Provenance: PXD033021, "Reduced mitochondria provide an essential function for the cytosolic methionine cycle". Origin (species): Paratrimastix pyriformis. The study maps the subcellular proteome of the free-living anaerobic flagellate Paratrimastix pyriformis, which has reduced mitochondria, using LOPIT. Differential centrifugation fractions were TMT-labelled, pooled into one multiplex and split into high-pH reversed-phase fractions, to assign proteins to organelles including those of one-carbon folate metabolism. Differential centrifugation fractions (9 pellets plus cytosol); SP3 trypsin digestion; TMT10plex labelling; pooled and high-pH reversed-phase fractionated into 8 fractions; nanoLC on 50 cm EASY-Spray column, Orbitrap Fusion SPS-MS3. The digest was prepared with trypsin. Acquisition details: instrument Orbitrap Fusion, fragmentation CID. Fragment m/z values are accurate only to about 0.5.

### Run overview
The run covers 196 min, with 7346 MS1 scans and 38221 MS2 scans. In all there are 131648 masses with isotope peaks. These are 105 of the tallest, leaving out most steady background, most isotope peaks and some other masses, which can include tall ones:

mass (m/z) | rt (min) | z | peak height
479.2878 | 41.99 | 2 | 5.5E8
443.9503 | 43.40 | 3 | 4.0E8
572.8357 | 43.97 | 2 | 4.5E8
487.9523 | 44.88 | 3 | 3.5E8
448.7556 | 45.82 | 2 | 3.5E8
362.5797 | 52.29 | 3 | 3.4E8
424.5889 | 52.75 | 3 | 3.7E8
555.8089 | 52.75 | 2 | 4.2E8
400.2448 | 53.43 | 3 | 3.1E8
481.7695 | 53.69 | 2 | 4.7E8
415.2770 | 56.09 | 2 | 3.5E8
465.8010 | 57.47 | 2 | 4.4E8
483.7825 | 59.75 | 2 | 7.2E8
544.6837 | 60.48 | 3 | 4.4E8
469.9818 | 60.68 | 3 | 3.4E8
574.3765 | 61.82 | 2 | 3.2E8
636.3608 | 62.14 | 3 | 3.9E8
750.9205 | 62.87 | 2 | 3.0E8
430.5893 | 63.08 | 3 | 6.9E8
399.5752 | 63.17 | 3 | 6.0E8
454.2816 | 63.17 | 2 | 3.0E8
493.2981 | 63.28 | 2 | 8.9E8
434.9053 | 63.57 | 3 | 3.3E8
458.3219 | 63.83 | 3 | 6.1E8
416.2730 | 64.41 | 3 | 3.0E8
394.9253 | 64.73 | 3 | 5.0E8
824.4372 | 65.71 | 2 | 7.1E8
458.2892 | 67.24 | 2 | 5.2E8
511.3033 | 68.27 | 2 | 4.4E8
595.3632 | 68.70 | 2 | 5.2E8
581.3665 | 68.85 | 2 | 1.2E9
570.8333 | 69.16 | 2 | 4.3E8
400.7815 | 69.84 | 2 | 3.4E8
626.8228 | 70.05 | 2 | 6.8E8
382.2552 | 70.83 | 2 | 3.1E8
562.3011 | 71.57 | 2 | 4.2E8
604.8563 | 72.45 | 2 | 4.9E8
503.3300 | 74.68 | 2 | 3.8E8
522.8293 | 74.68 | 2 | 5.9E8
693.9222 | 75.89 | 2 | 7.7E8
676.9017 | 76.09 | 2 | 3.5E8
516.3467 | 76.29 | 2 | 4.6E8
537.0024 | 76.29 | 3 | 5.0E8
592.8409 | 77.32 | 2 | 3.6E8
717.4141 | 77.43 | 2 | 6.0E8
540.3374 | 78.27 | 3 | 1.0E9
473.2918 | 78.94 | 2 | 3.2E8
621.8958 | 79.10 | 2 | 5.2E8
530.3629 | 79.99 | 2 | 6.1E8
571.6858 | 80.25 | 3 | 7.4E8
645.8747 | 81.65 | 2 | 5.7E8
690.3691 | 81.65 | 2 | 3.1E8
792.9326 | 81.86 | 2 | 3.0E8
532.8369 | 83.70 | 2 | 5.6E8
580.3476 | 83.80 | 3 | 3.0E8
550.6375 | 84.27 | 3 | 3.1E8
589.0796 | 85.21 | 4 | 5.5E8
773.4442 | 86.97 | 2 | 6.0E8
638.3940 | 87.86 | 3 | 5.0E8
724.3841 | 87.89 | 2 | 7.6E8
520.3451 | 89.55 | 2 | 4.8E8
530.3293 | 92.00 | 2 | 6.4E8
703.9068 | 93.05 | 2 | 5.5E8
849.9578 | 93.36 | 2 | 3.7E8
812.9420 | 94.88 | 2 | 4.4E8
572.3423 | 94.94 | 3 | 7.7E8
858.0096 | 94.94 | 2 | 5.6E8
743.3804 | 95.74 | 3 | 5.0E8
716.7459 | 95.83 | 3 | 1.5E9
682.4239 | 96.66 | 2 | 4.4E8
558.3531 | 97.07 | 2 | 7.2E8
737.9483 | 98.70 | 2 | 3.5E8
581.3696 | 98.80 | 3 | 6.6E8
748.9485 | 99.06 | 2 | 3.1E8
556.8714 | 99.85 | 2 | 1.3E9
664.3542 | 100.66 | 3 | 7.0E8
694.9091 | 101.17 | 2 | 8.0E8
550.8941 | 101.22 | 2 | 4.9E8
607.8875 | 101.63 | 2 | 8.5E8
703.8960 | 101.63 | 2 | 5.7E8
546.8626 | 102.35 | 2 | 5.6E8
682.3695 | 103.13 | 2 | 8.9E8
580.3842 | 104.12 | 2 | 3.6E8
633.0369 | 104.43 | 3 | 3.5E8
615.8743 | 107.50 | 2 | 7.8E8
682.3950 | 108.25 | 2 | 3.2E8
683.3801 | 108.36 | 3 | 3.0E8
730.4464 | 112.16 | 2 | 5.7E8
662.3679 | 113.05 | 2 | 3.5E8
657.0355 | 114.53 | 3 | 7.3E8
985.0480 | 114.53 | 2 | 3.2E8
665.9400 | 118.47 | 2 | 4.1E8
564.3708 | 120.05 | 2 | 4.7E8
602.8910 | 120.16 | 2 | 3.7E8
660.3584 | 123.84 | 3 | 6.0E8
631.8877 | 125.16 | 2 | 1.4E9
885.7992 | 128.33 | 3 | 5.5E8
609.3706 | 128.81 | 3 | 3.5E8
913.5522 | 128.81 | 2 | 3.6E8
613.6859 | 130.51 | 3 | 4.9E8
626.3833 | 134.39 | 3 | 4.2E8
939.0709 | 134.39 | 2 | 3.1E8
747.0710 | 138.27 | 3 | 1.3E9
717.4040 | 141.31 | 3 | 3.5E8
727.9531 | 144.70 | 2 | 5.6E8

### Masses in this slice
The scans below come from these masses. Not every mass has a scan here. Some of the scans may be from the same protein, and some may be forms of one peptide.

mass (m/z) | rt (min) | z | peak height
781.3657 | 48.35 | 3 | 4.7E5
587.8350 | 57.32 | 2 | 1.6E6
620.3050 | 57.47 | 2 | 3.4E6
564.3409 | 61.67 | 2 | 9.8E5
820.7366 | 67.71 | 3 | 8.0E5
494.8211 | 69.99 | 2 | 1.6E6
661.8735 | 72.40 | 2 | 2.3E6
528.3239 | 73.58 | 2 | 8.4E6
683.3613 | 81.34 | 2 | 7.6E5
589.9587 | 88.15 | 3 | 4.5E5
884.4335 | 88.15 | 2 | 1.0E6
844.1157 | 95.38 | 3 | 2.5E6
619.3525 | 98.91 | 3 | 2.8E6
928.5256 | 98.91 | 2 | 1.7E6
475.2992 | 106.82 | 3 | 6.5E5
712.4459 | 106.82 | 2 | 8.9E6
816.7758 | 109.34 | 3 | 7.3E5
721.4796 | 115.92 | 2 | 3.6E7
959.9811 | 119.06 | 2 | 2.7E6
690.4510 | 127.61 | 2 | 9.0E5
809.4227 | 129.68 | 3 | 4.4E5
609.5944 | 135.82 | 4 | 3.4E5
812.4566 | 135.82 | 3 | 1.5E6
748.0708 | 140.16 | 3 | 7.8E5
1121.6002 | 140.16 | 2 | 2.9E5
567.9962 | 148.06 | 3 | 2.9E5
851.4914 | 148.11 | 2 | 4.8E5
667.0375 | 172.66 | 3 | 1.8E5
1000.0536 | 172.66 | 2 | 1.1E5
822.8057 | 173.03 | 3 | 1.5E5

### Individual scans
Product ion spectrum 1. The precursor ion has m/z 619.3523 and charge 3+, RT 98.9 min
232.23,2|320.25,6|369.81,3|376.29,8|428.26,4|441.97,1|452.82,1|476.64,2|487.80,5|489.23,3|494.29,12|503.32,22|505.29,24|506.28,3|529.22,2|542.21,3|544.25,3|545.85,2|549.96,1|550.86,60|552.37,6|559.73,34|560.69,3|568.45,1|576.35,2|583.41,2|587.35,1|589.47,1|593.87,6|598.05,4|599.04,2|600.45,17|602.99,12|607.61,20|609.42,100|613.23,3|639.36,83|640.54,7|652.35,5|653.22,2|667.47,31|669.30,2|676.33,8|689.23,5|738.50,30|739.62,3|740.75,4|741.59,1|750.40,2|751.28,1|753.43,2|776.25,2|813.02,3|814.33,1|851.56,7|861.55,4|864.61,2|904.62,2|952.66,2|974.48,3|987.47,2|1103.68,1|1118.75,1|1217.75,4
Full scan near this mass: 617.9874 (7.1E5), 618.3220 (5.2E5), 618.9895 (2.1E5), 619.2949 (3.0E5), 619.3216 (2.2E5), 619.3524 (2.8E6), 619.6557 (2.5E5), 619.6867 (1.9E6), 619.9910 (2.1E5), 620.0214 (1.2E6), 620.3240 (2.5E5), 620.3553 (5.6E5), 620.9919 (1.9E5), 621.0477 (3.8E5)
Leading candidate: (+229.16)-ASSTLSQTLVPNPVGR, probability 0.99
From: Cathepsin B5 cysteine protease (PAPYR_2296, A0ABQ8UQ22)
Fragment matches: 428.26 y4 | 542.21 y5 | 639.36 y6 | 320.25 y6 2+ | 738.50 y7 | 369.81 y7 2+ | 851.56 y8 | 952.66 y9 | 576.35 b4 | 904.62 b7 | 503.32 b8 2+ | 559.73 b9 2+ | 1217.75 b10 | 609.42 b10 2+ | 813.02 b14 2+ | 494.29 b8-H2O 2+ | 550.86 b9-H2O 2+ | 600.45 b10-H2O 2+ | 640.54 y6 M+1 | 739.62 y7 M+1

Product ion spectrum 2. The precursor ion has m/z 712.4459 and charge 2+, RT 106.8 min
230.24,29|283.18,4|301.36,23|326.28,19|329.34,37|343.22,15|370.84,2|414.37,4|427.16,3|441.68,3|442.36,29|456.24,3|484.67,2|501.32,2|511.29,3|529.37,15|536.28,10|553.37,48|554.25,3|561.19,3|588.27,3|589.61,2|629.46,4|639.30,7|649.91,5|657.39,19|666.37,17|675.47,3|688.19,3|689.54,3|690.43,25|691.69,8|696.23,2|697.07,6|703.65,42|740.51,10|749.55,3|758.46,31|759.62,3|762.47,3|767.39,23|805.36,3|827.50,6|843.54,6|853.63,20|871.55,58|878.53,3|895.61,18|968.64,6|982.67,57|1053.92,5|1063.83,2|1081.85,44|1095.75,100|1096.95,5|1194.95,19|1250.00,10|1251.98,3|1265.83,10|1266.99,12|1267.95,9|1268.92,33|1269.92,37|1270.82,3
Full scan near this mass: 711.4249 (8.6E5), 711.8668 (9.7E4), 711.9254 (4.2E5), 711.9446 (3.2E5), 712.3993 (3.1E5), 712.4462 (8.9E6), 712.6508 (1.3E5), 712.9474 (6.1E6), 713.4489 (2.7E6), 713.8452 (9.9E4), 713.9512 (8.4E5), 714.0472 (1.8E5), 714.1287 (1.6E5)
Leading candidate: (+229.16)-VLSQTLPLPAR, probability 0.99
From: U3 small nucleolar RNA-associated protein 5 (PAPYR_4432, A0ABQ8UPP3)
Fragment matches: 343.22 y3 | 456.24 y4 | 553.37 y5 | 666.37 y6 | 767.39 y7 | 895.61 y8 | 982.67 y9 | 1095.75 y10 | 329.34 b1 | 442.36 b2 | 529.37 b3 | 657.39 b4 | 758.46 b5 | 871.55 b6 | 968.64 b7 | 1081.85 b8 | 326.28 y3-NH3 | 536.28 y5-NH3 | 749.55 y7-H2O | 878.53 y8-NH3 | 511.29 b3-H2O | 639.30 b4-H2O | 740.51 b5-H2O | 853.63 b6-H2O | 1063.83 b8-H2O | 301.36 a1 | 414.37 a2 | 501.32 a3 | 629.46 a4 | 843.54 a6 | 703.65 precursor-H2O 2+ | 554.25 y5 M+1 | 759.62 b5 M+1 | 1096.95 y10 M+1

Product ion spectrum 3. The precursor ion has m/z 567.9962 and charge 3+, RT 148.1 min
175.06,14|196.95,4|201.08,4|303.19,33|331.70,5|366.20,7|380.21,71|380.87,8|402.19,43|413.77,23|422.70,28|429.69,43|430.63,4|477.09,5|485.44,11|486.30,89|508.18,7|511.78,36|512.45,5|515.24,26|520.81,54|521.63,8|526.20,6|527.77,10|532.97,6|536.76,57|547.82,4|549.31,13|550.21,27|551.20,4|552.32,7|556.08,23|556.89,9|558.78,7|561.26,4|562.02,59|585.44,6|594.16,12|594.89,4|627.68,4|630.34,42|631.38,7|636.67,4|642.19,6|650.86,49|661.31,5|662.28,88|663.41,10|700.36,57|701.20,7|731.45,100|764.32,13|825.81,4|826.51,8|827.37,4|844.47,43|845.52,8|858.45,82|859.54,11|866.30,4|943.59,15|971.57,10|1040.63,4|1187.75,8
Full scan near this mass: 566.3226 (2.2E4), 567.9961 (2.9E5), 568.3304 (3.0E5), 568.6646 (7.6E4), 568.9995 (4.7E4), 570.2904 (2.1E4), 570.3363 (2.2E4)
Leading candidate: (+229.16)-FGDIPVLTDIVQR, probability 0.99
From: Hydrocephalus-inducing protein (PAPYR_1598, A0ABQ8UWF2)
Fragment matches: 175.06 y1 | 303.19 y2 | 402.19 y3 | 515.24 y4 | 630.34 y5 | 731.45 y6 | 366.20 y6 2+ | 844.47 y7 | 422.70 y7 2+ | 943.59 y8 | 1040.63 y9 | 520.81 y9 2+ | 549.31 b3 | 662.28 b4 | 380.21 b5 2+ | 858.45 b6 | 429.69 b6 2+ | 971.57 b7 | 486.30 b7 2+ | 536.76 b8 2+ | 1187.75 b9 | 594.16 b9 2+ | 650.86 b10 2+ | 700.36 b11 2+ | 764.32 b12 2+ | 413.77 y7-H2O 2+ | 527.77 b8-H2O 2+ | 585.44 b9-H2O 2+ | 562.02 precursor-H2O 3+ | 631.38 y5 M+1 | 845.52 y7 M+1 | 859.54 b6 M+1

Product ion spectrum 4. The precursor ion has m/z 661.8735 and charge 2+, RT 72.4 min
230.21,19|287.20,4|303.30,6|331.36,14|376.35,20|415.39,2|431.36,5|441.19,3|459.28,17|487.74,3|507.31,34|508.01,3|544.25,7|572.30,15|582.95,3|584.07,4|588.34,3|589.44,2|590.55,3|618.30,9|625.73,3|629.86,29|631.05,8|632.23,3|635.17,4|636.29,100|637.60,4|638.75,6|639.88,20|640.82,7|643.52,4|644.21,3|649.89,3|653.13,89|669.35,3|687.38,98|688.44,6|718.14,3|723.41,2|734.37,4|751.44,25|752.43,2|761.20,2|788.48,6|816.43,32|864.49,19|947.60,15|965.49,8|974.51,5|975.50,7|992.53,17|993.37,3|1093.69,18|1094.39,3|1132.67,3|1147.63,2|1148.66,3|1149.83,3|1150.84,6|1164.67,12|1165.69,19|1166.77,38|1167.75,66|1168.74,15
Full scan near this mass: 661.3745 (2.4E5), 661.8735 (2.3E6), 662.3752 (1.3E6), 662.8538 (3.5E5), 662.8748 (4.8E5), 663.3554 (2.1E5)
Leading candidate: (+229.16)-TQLDEMK(+229.16), probability 0.99
From: COP9 signalosome complex subunit 7b (PAPYR_3874, A0ABQ8ULT3)
Fragment matches: 507.31 y2 | 636.29 y3 | 751.44 y4 | 864.49 y5 | 992.53 y6 | 331.36 b1 | 459.28 b2 | 572.30 b3 | 687.38 b4 | 816.43 b5 | 947.60 b6 | 618.30 y3-H2O | 734.37 y4-NH3 | 974.51 y6-H2O | 975.50 y6-NH3 | 441.19 b2-H2O | 669.35 b4-H2O | 303.30 a1 | 431.36 a2 | 788.48 a5 | 376.35 y1 or y4 2+ | 653.13 precursor-H2O 2+ | 688.44 b4 M+1 | 752.43 y4 M+1 | 993.37 y6 M+1

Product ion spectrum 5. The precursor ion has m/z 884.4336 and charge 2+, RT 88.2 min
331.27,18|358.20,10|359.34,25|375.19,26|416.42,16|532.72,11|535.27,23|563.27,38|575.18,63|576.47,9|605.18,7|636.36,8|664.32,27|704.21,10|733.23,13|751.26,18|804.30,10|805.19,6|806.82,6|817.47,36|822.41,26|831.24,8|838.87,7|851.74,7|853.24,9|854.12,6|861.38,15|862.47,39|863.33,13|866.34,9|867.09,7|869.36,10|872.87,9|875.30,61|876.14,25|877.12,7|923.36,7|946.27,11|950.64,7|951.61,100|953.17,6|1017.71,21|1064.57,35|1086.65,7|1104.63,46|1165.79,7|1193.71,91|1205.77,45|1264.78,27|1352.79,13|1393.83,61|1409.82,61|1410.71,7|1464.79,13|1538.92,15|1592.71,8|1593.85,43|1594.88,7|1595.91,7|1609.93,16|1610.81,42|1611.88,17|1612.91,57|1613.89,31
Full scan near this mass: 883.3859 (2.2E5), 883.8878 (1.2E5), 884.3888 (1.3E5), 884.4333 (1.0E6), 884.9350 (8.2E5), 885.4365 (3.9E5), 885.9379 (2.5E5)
Leading candidate: (+229.16)-EGFTSAELEAEAER, probability 0.99
From: Hydrocephalus-inducing protein (PAPYR_1598, A0ABQ8UWF2)
Fragment matches: 375.19 y3 | 575.18 y5 | 704.21 y6 | 817.47 y7 | 1017.71 y9 | 1104.63 y10 | 1205.77 y11 | 1352.79 y12 | 1409.82 y13 | 359.34 b1 | 416.42 b2 | 563.27 b3 | 664.32 b4 | 751.26 b5 | 822.41 b6 | 951.61 b7 | 1064.57 b8 | 1193.71 b9 | 1264.78 b10 | 1393.83 b11 | 1464.79 b12 | 1593.85 b13 | 358.20 y3-NH3 | 1086.65 y10-H2O | 331.27 a1 | 535.27 a3 | 636.36 a4 | 1165.79 a9 | 875.30 precursor-H2O 2+ | 1410.71 y13 M+1 | 1594.88 b13 M+1

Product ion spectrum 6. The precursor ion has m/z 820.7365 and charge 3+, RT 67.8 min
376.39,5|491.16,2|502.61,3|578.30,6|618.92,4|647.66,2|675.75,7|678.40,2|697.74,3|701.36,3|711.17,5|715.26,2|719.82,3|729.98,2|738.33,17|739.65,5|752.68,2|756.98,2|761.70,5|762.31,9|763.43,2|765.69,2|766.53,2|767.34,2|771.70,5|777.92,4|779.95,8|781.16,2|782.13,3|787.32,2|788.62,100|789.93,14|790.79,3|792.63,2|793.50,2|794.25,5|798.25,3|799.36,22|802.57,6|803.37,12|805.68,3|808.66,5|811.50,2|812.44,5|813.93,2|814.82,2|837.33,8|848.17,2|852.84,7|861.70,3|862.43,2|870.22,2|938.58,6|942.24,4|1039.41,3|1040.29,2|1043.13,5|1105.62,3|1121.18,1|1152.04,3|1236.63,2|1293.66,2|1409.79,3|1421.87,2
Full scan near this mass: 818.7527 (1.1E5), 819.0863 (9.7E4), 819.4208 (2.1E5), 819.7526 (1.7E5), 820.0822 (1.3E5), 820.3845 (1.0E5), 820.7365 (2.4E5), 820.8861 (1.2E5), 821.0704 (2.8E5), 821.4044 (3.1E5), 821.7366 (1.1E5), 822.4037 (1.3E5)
Leading candidate: (+229.16)-RLESC(+57.02)ETMGGATTVC(+57.02)SDK(+229.16), probability 0.99
From: Ion-transporting P-type ATPase (PAPYR_935, A0ABQ8UT67)
Fragment matches: 376.39 y1 | 578.30 y3 | 738.33 y4 | 837.33 y5 | 938.58 y6 | 1039.41 y7 | 715.26 b4 | 1105.62 b7 | 1236.63 b8 | 618.92 b8 2+ | 1293.66 b9 | 675.75 b10 2+ | 762.31 b12 2+ | 812.44 b13 2+ | 1043.13 b17 2+ | 803.37 b13-H2O 2+ | 814.82 precursor-H2O 3+ | 1040.29 y7 M+1

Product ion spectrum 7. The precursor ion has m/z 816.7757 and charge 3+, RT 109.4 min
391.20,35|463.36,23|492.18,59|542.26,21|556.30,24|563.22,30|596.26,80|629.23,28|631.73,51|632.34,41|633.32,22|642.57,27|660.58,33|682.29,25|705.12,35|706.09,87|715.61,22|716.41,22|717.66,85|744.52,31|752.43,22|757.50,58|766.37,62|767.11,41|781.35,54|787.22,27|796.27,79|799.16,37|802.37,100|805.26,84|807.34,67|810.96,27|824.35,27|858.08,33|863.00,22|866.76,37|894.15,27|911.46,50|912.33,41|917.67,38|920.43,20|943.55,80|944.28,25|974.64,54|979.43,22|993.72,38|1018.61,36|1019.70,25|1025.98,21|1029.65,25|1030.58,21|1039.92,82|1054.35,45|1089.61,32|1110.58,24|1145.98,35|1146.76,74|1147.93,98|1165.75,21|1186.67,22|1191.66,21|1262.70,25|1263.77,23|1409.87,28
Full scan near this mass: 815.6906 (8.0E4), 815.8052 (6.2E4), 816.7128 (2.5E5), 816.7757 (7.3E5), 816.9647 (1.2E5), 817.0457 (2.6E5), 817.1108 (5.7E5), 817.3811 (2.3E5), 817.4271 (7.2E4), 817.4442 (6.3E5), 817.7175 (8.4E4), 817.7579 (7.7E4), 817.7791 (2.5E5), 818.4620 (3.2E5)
Leading candidate: (+229.16)-ISLRPGEEATFTVTGTGMVPR, probability 0.90
From: Hydrocephalus-inducing protein (PAPYR_1598, A0ABQ8UWF2)
Fragment matches: 660.58 y6 | 717.66 y7 | 917.67 y9 | 1018.61 y10 | 1165.75 y11 | 492.18 b7 2+ | 766.37 b12 2+ | 866.76 b14 2+ | 1039.92 b18 2+ | 642.57 b10 2+ or y6-H2O | 810.96 precursor-H2O 3+ | 1019.70 y10 M+1

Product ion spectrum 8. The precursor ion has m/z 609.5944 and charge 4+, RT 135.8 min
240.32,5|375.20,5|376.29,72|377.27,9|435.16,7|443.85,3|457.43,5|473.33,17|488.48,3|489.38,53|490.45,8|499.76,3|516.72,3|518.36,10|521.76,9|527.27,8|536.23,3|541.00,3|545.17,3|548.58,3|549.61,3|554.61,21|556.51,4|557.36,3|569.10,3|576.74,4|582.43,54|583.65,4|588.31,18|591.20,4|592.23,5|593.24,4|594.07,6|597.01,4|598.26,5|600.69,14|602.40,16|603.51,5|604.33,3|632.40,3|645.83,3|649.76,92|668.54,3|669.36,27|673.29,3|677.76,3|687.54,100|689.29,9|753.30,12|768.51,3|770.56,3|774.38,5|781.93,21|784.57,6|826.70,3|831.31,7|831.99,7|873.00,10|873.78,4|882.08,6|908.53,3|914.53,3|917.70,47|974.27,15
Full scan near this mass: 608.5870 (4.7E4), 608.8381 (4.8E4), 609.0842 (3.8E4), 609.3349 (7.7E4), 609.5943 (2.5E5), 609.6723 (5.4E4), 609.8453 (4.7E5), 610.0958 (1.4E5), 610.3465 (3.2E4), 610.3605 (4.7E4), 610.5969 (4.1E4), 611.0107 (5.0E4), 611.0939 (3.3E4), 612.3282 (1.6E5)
Leading candidate: (+229.16)-TDLDRDFDGIQGVTAILK(+229.16), probability 0.99
From: Ion-transporting P-type ATPase (PAPYR_935, A0ABQ8UT67)
Fragment matches: 376.29 y1 | 489.38 y2 | 602.40 y3 | 588.31 y14 3+ | 473.33 b6 2+ | 689.29 b10 2+ | 753.30 b11 2+ | 781.93 b12 2+ | 917.70 b15 2+ | 974.27 b16 2+ | 377.27 y1 M+1 | 490.45 y2 M+1 | 603.51 y3 M+1

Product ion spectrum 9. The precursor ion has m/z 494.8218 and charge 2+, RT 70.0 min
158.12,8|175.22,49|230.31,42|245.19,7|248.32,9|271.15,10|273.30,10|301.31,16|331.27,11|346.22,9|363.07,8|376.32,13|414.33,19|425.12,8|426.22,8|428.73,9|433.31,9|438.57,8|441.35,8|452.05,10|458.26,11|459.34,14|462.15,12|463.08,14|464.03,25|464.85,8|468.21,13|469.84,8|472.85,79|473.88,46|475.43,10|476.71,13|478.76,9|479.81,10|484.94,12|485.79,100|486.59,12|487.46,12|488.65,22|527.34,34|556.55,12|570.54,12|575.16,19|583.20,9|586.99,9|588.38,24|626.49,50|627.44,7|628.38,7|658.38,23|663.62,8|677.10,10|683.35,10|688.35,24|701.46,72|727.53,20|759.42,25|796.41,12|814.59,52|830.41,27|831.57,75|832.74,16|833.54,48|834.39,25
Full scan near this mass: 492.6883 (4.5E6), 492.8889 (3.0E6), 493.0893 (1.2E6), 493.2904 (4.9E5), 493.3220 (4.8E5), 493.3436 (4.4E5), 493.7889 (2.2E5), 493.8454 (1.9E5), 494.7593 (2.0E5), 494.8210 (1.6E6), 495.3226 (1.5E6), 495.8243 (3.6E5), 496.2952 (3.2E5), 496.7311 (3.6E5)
Leading candidate: (+229.16)-ALLVTSR, probability 0.90
From: Vacuolar protein sorting-associated protein 13 (PAPYR_3397, A0ABQ8UMH0)
Fragment matches: 175.22 y1 | 363.07 y3 | 462.15 y4 | 688.35 y6 | 301.31 b1 | 414.33 b2 | 527.34 b3 | 626.49 b4 | 727.53 b5 | 814.59 b6 | 158.12 y1-NH3 | 245.19 y2-NH3 | 346.22 y3-NH3 | 273.30 a1 | 485.79 precursor-H2O 2+ | 627.44 b4 M+1

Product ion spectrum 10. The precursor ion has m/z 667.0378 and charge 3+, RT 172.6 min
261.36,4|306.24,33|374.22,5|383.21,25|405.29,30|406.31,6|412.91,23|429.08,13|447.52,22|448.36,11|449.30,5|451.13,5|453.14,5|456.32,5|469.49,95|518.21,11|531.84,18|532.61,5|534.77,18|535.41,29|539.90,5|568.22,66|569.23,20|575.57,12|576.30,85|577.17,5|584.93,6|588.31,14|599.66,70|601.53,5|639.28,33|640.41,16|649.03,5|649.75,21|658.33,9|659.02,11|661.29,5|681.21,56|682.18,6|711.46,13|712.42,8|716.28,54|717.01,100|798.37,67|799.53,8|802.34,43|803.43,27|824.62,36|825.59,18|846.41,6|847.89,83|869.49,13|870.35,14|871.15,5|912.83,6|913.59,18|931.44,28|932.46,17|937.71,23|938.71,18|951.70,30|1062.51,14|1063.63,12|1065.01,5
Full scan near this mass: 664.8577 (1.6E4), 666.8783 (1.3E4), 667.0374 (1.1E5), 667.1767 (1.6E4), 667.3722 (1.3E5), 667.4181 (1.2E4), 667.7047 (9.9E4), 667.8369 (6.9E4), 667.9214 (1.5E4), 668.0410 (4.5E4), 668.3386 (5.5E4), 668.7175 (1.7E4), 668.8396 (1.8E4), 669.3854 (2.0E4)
Leading candidate: (+229.16)-IISPALLMEYAYVMR, probability 0.99
From: tRNA (guanine-N(7)-)-methyltransferase (PAPYR_2812, A0ABQ8UP76)
Fragment matches: 306.24 y2 | 405.29 y3 | 568.22 y4 | 639.28 y5 | 802.34 y6 | 931.44 y7 | 1062.51 y8 | 531.84 y8 2+ | 588.31 y9 2+ | 456.32 b2 | 711.46 b5 | 824.62 b6 | 937.71 b7 | 469.49 b7 2+ | 534.77 b8 2+ | 599.66 b9 2+ | 681.21 b10 2+ | 716.28 b11 2+ | 798.37 b12 2+ | 847.89 b13 2+ | 661.29 precursor-H2O 3+ | 406.31 y3 M+1 | 569.23 y4 M+1 | 803.43 y6 M+1 | 825.59 b6 M+1 | 932.46 y7 M+1 | 1063.63 y8 M+1

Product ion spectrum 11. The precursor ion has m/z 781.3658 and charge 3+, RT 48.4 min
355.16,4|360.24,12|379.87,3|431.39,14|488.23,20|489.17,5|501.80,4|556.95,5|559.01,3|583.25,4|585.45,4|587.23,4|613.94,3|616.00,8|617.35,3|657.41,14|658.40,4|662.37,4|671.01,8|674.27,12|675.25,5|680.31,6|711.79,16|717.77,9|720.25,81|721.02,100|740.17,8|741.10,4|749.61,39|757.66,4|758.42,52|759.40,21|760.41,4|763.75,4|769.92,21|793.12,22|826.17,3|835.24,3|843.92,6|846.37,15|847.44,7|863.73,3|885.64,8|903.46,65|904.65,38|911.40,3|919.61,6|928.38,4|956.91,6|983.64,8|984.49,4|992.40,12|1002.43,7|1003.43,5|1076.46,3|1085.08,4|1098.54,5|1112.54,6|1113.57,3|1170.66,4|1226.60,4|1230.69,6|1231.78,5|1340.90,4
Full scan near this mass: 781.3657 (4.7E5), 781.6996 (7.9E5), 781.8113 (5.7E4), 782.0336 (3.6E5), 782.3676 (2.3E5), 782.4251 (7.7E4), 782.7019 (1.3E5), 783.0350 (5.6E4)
Leading candidate: (+229.16)-SNPETPQEGGNVGGDGEGAGQR, probability 0.99
From: Hypoxia up-regulated protein 1 (PAPYR_1674, A0ABQ8UYX5)
Fragment matches: 360.24 y3 | 488.23 y5 | 617.35 y6 | 674.27 y7 | 846.37 y9 | 903.46 y10 | 1002.43 y11 | 501.80 y11 2+ | 559.01 y12 2+ | 587.23 y13 2+ | 1230.69 y14 | 616.00 y14 2+ | 680.31 y15 2+ | 793.12 y17 2+ | 657.41 b4 | 758.42 b5 | 983.64 b7 | 1112.54 b8 | 1226.60 b10 | 671.01 b11 2+ | 720.25 b12 2+ | 992.40 b19 2+ | 431.39 y4 or b2 | 711.79 b12-H2O 2+ or b12-NH3 2+ | 489.17 y5 M+1 | 658.40 b4 M+1 | 675.25 y7 M+1 | 759.40 b5 M+1 | 847.44 y9 M+1 | 904.65 y10 M+1 | 1003.43 y11 M+1 | 1113.57 b8 M+1 | 1231.78 y14 M+1

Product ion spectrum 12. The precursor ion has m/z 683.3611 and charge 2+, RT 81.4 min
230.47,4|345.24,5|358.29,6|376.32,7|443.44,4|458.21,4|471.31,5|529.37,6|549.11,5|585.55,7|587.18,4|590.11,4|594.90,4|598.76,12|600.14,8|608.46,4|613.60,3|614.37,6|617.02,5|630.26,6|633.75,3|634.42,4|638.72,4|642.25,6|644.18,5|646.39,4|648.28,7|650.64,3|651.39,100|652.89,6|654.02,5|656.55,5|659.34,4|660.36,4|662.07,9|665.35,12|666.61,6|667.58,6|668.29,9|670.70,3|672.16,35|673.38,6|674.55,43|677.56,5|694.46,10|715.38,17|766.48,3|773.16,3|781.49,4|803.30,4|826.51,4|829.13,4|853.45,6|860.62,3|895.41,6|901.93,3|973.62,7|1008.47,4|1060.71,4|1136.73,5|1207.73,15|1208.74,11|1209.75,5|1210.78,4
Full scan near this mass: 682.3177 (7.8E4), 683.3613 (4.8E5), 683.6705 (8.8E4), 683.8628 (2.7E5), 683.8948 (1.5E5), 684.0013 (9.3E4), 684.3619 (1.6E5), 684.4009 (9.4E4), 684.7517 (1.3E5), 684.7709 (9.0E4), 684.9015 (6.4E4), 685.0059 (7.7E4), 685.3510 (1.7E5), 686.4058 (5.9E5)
Leading candidate: (+229.16)-GALNSPGFSMR, probability 0.99
From: Hypoxia up-regulated protein 1 (PAPYR_1674, A0ABQ8UYX5)
Fragment matches: 694.46 y6 | 781.49 y7 | 895.41 y8 | 1008.47 y9 | 358.29 b2 | 471.31 b3 | 585.55 b4 | 672.16 b5 | 826.51 b7 | 973.62 b8 | 1060.71 b9 | 376.32 y3-NH3 | 443.44 a3 | 674.55 precursor-H2O 2+

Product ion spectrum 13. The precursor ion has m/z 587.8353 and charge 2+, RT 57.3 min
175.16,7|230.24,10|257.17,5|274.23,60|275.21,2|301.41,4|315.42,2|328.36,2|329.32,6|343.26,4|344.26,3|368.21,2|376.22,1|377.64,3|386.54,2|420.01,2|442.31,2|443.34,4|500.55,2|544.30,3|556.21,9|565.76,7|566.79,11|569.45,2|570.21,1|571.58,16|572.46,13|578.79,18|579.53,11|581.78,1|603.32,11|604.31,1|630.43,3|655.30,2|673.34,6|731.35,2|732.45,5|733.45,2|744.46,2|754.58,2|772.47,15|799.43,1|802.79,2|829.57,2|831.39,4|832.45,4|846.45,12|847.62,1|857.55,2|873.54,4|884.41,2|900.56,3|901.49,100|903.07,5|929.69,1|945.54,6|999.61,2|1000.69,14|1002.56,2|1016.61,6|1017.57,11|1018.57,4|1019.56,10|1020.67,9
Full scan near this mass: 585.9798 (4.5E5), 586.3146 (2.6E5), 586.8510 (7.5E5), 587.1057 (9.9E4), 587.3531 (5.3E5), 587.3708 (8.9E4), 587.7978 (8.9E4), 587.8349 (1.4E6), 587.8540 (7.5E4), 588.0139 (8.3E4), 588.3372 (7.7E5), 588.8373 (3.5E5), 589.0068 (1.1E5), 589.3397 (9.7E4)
Leading candidate: (+229.16)-VNETVEVR, probability 0.98
From: Hydrocephalus-inducing protein (PAPYR_1598, A0ABQ8UWF2)
Fragment matches: 175.16 y1 | 274.23 y2 | 603.32 y5 | 732.45 y6 | 846.45 y7 | 329.32 b1 | 443.34 b2 | 673.34 b4 | 772.47 b5 | 901.49 b6 | 1000.69 b7 | 257.17 y2-NH3 | 655.30 b4-H2O | 884.41 b6-NH3 | 301.41 a1 | 544.30 a3 | 873.54 a6 | 578.79 precursor-H2O 2+ | 604.31 y5 M+1 | 733.45 y6 M+1 | 847.62 y7 M+1

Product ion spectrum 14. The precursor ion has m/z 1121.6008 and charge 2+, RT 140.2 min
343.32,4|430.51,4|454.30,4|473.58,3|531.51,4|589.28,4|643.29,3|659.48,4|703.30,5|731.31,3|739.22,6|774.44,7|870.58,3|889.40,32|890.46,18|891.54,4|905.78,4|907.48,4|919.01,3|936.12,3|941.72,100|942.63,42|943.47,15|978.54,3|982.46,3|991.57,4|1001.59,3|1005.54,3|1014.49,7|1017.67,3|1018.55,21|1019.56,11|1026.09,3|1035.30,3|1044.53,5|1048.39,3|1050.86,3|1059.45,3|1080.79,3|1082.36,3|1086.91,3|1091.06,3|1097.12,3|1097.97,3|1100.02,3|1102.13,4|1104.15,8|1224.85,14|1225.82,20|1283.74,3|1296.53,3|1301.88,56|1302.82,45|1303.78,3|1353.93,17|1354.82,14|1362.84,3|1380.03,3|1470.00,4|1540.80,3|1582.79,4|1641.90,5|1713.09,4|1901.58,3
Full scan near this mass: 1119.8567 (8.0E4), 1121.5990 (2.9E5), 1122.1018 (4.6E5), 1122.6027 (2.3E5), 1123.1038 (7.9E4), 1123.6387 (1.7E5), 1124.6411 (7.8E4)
Leading candidate: (+229.16)-LSTATADEPADPLAAFGPLR, probability 0.99
From: Vacuolar protein sorting-associated protein 13 (PAPYR_3397, A0ABQ8UMH0)
Fragment matches: 941.72 y9 | 1224.85 y12 | 1353.93 y13 | 343.32 b1 | 430.51 b2 | 531.51 b3 | 774.44 b6 | 889.40 b7 | 1018.55 b8 | 1301.88 b11 | 1582.79 b14 | 1283.74 b11-H2O | 890.46 b7 M+1 | 942.63 y9 M+1 | 1019.56 b8 M+1 | 1302.82 b11 M+1 | 1354.82 y13 M+1

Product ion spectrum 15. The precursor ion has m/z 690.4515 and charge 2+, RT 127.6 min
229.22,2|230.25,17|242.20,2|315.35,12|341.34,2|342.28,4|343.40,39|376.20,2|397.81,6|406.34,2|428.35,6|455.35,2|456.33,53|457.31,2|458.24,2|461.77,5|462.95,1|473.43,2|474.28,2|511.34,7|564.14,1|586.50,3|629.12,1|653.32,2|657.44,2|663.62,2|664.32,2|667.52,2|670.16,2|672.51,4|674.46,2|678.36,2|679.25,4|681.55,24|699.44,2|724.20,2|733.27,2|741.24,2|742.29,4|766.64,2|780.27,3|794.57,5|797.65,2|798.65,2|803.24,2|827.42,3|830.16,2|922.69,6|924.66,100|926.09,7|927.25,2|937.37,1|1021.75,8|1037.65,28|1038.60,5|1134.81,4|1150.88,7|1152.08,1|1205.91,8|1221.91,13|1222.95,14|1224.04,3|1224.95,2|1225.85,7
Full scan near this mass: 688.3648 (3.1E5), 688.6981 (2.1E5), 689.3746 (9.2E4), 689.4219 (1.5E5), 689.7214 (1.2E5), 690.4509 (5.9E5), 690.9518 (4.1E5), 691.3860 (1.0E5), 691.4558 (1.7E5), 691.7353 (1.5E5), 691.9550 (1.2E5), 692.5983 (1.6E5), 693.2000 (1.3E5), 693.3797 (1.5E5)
Leading candidate: (+229.16)-LLPQLQVLAR, probability 0.99
From: Ion-transporting P-type ATPase (PAPYR_935, A0ABQ8UT67)
Fragment matches: 586.50 y5 | 924.66 y8 | 1037.65 y9 | 343.40 b1 | 456.33 b2 | 681.55 b4 | 794.57 b5 | 922.69 b6 | 1021.75 b7 | 1134.81 b8 | 1205.91 b9 | 341.34 y3-H2O | 342.28 y3-NH3 | 315.35 a1 | 428.35 a2 | 766.64 a5 | 457.31 b2 M+1 | 1038.60 y9 M+1

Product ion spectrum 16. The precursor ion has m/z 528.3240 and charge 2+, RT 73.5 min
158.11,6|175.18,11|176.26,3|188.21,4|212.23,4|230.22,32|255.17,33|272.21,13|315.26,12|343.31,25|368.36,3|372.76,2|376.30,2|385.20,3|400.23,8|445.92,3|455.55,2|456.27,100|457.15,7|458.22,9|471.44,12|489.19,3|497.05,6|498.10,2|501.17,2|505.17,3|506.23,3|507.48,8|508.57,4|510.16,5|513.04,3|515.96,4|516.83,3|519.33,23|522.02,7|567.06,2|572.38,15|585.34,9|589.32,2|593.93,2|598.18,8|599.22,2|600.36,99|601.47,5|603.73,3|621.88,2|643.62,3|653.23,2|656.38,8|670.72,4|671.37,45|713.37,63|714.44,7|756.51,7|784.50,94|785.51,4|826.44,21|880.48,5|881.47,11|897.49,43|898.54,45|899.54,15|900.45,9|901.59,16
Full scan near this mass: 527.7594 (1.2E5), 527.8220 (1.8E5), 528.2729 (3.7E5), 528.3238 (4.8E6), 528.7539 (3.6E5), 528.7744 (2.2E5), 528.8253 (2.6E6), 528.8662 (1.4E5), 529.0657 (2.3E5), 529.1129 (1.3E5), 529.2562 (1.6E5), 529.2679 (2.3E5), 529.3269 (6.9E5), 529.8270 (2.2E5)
Leading candidate: (+229.16)-LGAEALPR, probability 0.99
From: Hypoxia up-regulated protein 1 (PAPYR_1674, A0ABQ8UYX5)
Fragment matches: 175.18 y1 | 272.21 y2 | 385.20 y3 | 456.27 y4 | 585.34 y5 | 656.38 y6 | 713.37 y7 | 343.31 b1 | 400.23 b2 | 471.44 b3 | 600.36 b4 | 671.37 b5 | 784.50 b6 | 881.47 b7 | 158.11 y1-NH3 | 255.17 y2-NH3 | 315.26 a1 | 572.38 a4 | 756.51 a6 | 519.33 precursor-H2O 2+ | 457.15 y4 M+1 | 601.47 b4 M+1 | 714.44 y7 M+1 | 785.51 b6 M+1

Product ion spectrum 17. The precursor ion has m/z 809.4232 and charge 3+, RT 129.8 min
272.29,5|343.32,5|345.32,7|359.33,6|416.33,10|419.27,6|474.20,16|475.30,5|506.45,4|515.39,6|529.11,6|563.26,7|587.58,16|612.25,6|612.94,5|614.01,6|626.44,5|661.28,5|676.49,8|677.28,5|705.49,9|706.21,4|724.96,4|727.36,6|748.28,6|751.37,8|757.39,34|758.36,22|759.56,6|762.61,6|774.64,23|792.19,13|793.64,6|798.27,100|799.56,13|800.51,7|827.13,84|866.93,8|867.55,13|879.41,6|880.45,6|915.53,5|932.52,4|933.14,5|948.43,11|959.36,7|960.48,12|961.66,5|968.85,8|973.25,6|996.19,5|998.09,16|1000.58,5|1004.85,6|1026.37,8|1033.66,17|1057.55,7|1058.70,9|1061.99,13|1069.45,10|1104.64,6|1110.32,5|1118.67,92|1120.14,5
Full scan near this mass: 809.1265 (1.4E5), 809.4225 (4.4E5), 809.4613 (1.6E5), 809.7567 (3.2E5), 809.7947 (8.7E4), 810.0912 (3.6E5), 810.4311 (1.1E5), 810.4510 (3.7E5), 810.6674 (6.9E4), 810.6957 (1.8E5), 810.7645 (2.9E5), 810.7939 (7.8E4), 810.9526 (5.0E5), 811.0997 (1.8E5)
Leading candidate: (+229.16)-IPNYQTQVFQVQGMGSFPR, probability 0.90
From: Hydrocephalus-inducing protein (PAPYR_1598, A0ABQ8UWF2)
Fragment matches: 272.29 y2 | 419.27 y3 | 506.45 y4 | 563.26 y5 | 751.37 y7 | 879.41 y8 | 343.32 b1 | 587.58 b8 2+ | 724.96 b10 2+ | 774.64 b11 2+ | 866.93 b13 2+ | 932.52 b14 2+ | 1033.66 y18-H2O 2+ | 1057.55 b7-NH3

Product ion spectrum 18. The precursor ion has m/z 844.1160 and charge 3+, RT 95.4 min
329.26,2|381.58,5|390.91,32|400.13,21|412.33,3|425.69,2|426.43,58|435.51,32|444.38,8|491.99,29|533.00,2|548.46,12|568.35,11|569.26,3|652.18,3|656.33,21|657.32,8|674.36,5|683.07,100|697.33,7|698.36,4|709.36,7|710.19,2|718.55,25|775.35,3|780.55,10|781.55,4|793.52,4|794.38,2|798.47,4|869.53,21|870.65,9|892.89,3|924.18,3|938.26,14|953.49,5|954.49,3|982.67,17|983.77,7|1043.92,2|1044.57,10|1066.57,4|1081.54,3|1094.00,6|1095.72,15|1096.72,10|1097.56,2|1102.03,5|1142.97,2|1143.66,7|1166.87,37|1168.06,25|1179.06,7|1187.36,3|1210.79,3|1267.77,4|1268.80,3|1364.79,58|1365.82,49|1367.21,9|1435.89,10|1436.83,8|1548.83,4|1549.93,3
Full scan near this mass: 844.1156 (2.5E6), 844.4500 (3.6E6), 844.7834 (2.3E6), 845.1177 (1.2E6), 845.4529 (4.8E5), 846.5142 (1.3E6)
Leading candidate: (+229.16)-VAPAETALLAPGEQC(+57.02)HPDVVAR, probability 0.99
From: Hypoxia up-regulated protein 1 (PAPYR_1674, A0ABQ8UYX5)
Fragment matches: 444.38 y4 | 656.33 y6 | 793.52 y7 | 953.49 y8 | 1081.54 y9 | 1210.79 y10 | 1267.77 y11 | 1364.79 y12 | 683.07 y12 2+ | 1435.89 y13 | 718.55 y13 2+ | 1548.83 y14 | 329.26 b1 | 568.35 b4 | 697.33 b5 | 798.47 b6 | 435.51 b7 2+ | 982.67 b8 | 491.99 b8 2+ | 1095.72 b9 | 548.46 b9 2+ | 1166.87 b10 | 938.26 b16 2+ | 426.43 y4-H2O | 400.13 b2 or b6 2+ | 780.55 b6-H2O or b14-H2O 2+ | 869.53 b7 or b15 2+ | 569.26 b4 M+1 | 657.32 y6 M+1 | 698.36 b5 M+1 | 794.38 y7 M+1 | 954.49 y8 M+1 | 983.77 b8 M+1 | 1096.72 b9 M+1 | 1168.06 b10 M+1 | 1268.80 y11 M+1 | 1365.82 y12 M+1 | 1436.83 y13 M+1 | 1549.93 y14 M+1

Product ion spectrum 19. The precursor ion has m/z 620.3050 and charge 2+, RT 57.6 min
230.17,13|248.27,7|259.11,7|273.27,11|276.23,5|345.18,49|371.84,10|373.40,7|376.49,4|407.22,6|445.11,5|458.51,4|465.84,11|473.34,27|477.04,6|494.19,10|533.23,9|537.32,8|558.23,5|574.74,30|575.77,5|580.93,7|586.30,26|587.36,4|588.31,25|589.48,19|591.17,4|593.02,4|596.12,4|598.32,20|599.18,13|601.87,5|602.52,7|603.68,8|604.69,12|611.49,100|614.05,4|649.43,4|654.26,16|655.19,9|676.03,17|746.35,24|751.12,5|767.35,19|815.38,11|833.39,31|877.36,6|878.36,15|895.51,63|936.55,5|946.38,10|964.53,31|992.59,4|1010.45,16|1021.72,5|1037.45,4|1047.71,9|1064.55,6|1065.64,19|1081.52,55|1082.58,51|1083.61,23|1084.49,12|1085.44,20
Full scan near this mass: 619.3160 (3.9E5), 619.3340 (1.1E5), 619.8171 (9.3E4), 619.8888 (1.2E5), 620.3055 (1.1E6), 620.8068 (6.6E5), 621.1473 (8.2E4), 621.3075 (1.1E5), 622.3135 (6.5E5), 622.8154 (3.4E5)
Leading candidate: (+229.16)-DQLC(+57.02)SMTR, probability 0.99
From: Hypoxia up-regulated protein 1 (PAPYR_1674, A0ABQ8UYX5)
Fragment matches: 276.23 y2 | 407.22 y3 | 494.19 y4 | 654.26 y5 | 767.35 y6 | 895.51 y7 | 345.18 b1 | 473.34 b2 | 586.30 b3 | 746.35 b4 | 833.39 b5 | 964.53 b6 | 259.11 y2-NH3 | 877.36 y7-H2O | 878.36 y7-NH3 | 815.38 b5-H2O | 946.38 b6-H2O | 1037.45 a7 | 611.49 precursor-H2O 2+ | 587.36 b3 M+1 | 655.19 y5 M+1

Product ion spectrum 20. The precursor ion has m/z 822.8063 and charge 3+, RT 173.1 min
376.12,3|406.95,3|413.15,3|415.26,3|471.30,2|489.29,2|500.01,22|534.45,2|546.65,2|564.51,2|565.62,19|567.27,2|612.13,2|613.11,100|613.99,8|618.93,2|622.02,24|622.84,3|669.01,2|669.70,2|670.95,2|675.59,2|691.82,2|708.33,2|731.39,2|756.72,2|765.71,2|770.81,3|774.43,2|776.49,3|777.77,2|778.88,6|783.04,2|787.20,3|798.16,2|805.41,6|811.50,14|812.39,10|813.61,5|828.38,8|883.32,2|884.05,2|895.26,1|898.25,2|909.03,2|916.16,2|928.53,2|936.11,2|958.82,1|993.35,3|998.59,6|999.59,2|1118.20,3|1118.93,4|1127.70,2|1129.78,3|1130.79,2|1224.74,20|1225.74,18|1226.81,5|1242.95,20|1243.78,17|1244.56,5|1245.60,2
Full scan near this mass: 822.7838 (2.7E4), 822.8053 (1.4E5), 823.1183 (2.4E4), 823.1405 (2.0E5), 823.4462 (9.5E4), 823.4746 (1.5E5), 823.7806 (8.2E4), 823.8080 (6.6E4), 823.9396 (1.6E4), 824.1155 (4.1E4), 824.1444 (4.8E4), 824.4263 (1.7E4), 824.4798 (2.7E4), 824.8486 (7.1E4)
Leading candidate: (+229.16)-LETVGVLGMLPPFAPPAGLTTR, probability 0.90
From: Vacuolar protein sorting-associated protein 13 (PAPYR_3397, A0ABQ8UMH0)
Fragment matches: 406.95 y8 2+ | 1127.70 y11 | 613.11 y12 2+ | 998.59 b8 | 500.01 b8 2+ | 1129.78 b9 | 565.62 b9 2+ | 1242.95 b10 | 622.02 b10 2+ | 916.16 b16-H2O 2+ | 1224.74 y12 or b10-H2O | 999.59 b8 M+1 | 1130.79 b9 M+1 | 1243.78 b10 M+1

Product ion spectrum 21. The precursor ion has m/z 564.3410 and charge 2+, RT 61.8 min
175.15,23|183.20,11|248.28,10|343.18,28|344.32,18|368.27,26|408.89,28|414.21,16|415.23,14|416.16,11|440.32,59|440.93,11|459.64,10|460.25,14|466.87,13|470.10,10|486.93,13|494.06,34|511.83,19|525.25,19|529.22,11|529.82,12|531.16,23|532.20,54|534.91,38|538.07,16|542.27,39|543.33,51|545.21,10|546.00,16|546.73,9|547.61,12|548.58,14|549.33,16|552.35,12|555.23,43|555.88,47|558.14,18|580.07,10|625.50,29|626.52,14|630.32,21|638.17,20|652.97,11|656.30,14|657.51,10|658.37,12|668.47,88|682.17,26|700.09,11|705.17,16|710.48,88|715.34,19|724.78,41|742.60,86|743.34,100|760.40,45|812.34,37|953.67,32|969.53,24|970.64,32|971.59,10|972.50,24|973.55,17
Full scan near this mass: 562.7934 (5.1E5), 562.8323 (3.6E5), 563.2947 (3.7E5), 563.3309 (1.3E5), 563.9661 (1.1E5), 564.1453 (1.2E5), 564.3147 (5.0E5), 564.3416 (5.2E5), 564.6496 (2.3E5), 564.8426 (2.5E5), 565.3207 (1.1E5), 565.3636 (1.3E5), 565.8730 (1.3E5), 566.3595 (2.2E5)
Leading candidate: (+229.16)-NQTGLPIR, probability 0.80 or anything else, probability 0.20
From: Vacuolar protein sorting-associated protein 13 (PAPYR_3397, A0ABQ8UMH0), if the peptide is right
Fragment matches: 175.15 y1 | 656.30 y6 | 630.32 b4 | 743.34 b5 | 953.67 b7 | 368.27 y3-NH3 | 545.21 a3

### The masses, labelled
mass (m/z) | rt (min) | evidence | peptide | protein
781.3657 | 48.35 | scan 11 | (+229.16)-SNPETPQEGGNVGGDGEGAGQR | Hypoxia up-regulated protein 1 (A0ABQ8UYX5)
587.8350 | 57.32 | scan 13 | (+229.16)-VNETVEVR | Hydrocephalus-inducing protein (A0ABQ8UWF2)
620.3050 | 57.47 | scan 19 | (+229.16)-DQLC(+57.02)SMTR | Hypoxia up-regulated protein 1 (A0ABQ8UYX5)
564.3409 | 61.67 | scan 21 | (+229.16)-NQTGLPIR (uncertain) | Vacuolar protein sorting-associated protein 13 (A0ABQ8UMH0), if the peptide is right
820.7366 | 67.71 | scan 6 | (+229.16)-RLESC(+57.02)ETMGGATTVC(+57.02)SDK(+229.16) | Ion-transporting P-type ATPase (A0ABQ8UT67)
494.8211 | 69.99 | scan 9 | (+229.16)-ALLVTSR | Vacuolar protein sorting-associated protein 13 (A0ABQ8UMH0)
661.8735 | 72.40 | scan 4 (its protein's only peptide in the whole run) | (+229.16)-TQLDEMK(+229.16) | COP9 signalosome complex subunit 7b (A0ABQ8ULT3) (rests on one peptide)
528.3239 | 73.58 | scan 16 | (+229.16)-LGAEALPR | Hypoxia up-regulated protein 1 (A0ABQ8UYX5)
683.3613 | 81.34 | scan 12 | (+229.16)-GALNSPGFSMR | Hypoxia up-regulated protein 1 (A0ABQ8UYX5)
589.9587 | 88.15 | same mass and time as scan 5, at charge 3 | (+229.16)-EGFTSAELEAEAER | Hydrocephalus-inducing protein (A0ABQ8UWF2)
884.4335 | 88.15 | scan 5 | (+229.16)-EGFTSAELEAEAER | Hydrocephalus-inducing protein (A0ABQ8UWF2)
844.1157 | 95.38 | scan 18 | (+229.16)-VAPAETALLAPGEQC(+57.02)HPDVVAR | Hypoxia up-regulated protein 1 (A0ABQ8UYX5)
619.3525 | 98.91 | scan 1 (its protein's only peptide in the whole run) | (+229.16)-ASSTLSQTLVPNPVGR | Cathepsin B5 cysteine protease (A0ABQ8UQ22) (rests on one peptide)
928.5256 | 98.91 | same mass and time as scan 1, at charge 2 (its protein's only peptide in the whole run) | (+229.16)-ASSTLSQTLVPNPVGR | Cathepsin B5 cysteine protease (A0ABQ8UQ22) (rests on one peptide)
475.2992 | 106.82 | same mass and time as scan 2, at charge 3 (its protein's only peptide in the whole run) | (+229.16)-VLSQTLPLPAR | U3 small nucleolar RNA-associated protein 5 (A0ABQ8UPP3) (rests on one peptide)
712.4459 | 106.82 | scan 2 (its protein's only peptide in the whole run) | (+229.16)-VLSQTLPLPAR | U3 small nucleolar RNA-associated protein 5 (A0ABQ8UPP3) (rests on one peptide)
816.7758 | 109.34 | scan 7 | (+229.16)-ISLRPGEEATFTVTGTGMVPR | Hydrocephalus-inducing protein (A0ABQ8UWF2)
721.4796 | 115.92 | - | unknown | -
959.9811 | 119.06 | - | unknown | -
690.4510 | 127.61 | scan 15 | (+229.16)-LLPQLQVLAR | Ion-transporting P-type ATPase (A0ABQ8UT67)
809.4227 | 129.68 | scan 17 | (+229.16)-IPNYQTQVFQVQGMGSFPR | Hydrocephalus-inducing protein (A0ABQ8UWF2)
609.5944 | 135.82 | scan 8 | (+229.16)-TDLDRDFDGIQGVTAILK(+229.16) | Ion-transporting P-type ATPase (A0ABQ8UT67)
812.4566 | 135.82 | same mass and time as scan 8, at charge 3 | (+229.16)-TDLDRDFDGIQGVTAILK(+229.16) | Ion-transporting P-type ATPase (A0ABQ8UT67)
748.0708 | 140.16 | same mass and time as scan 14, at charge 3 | (+229.16)-LSTATADEPADPLAAFGPLR | Vacuolar protein sorting-associated protein 13 (A0ABQ8UMH0)
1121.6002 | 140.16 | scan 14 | (+229.16)-LSTATADEPADPLAAFGPLR | Vacuolar protein sorting-associated protein 13 (A0ABQ8UMH0)
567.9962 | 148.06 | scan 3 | (+229.16)-FGDIPVLTDIVQR | Hydrocephalus-inducing protein (A0ABQ8UWF2)
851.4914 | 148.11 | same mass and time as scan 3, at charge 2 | (+229.16)-FGDIPVLTDIVQR | Hydrocephalus-inducing protein (A0ABQ8UWF2)
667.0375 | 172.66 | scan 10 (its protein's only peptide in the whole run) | (+229.16)-IISPALLMEYAYVMR | tRNA (guanine-N(7)-)-methyltransferase (A0ABQ8UP76) (rests on one peptide)
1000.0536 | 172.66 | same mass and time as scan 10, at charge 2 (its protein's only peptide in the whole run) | (+229.16)-IISPALLMEYAYVMR | tRNA (guanine-N(7)-)-methyltransferase (A0ABQ8UP76) (rests on one peptide)
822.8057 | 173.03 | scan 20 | (+229.16)-LETVGVLGMLPPFAPPAGLTTR | Vacuolar protein sorting-associated protein 13 (A0ABQ8UMH0)

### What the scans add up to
- Scans 3, 5, 7, 13 and 17: 5 peptides of Hydrocephalus-inducing protein (PAPYR_1598, A0ABQ8UWF2). These scans cover residues 349-361, 528-548, 897-923 and 974-987 of its 1031 residues.
- Scans 6, 8 and 15: 3 peptides of Ion-transporting P-type ATPase (PAPYR_935, A0ABQ8UT67). These scans cover residues 76-93, 402-419 and 752-761 of its 1281 residues.
- Scans 9, 14 and 20: 3 peptides of Vacuolar protein sorting-associated protein 13 (PAPYR_3397, A0ABQ8UMH0). These scans cover residues 1643-1664, 1692-1711 and 2028-2034 of its 2118 residues. Scan 21 may belong here too.
- Scans 11, 12, 16, 18 and 19: 5 peptides of Hypoxia up-regulated protein 1 (PAPYR_1674, A0ABQ8UYX5). These scans cover residues 329-358, 485-495, 616-623 and 1057-1078 of its 1278 residues.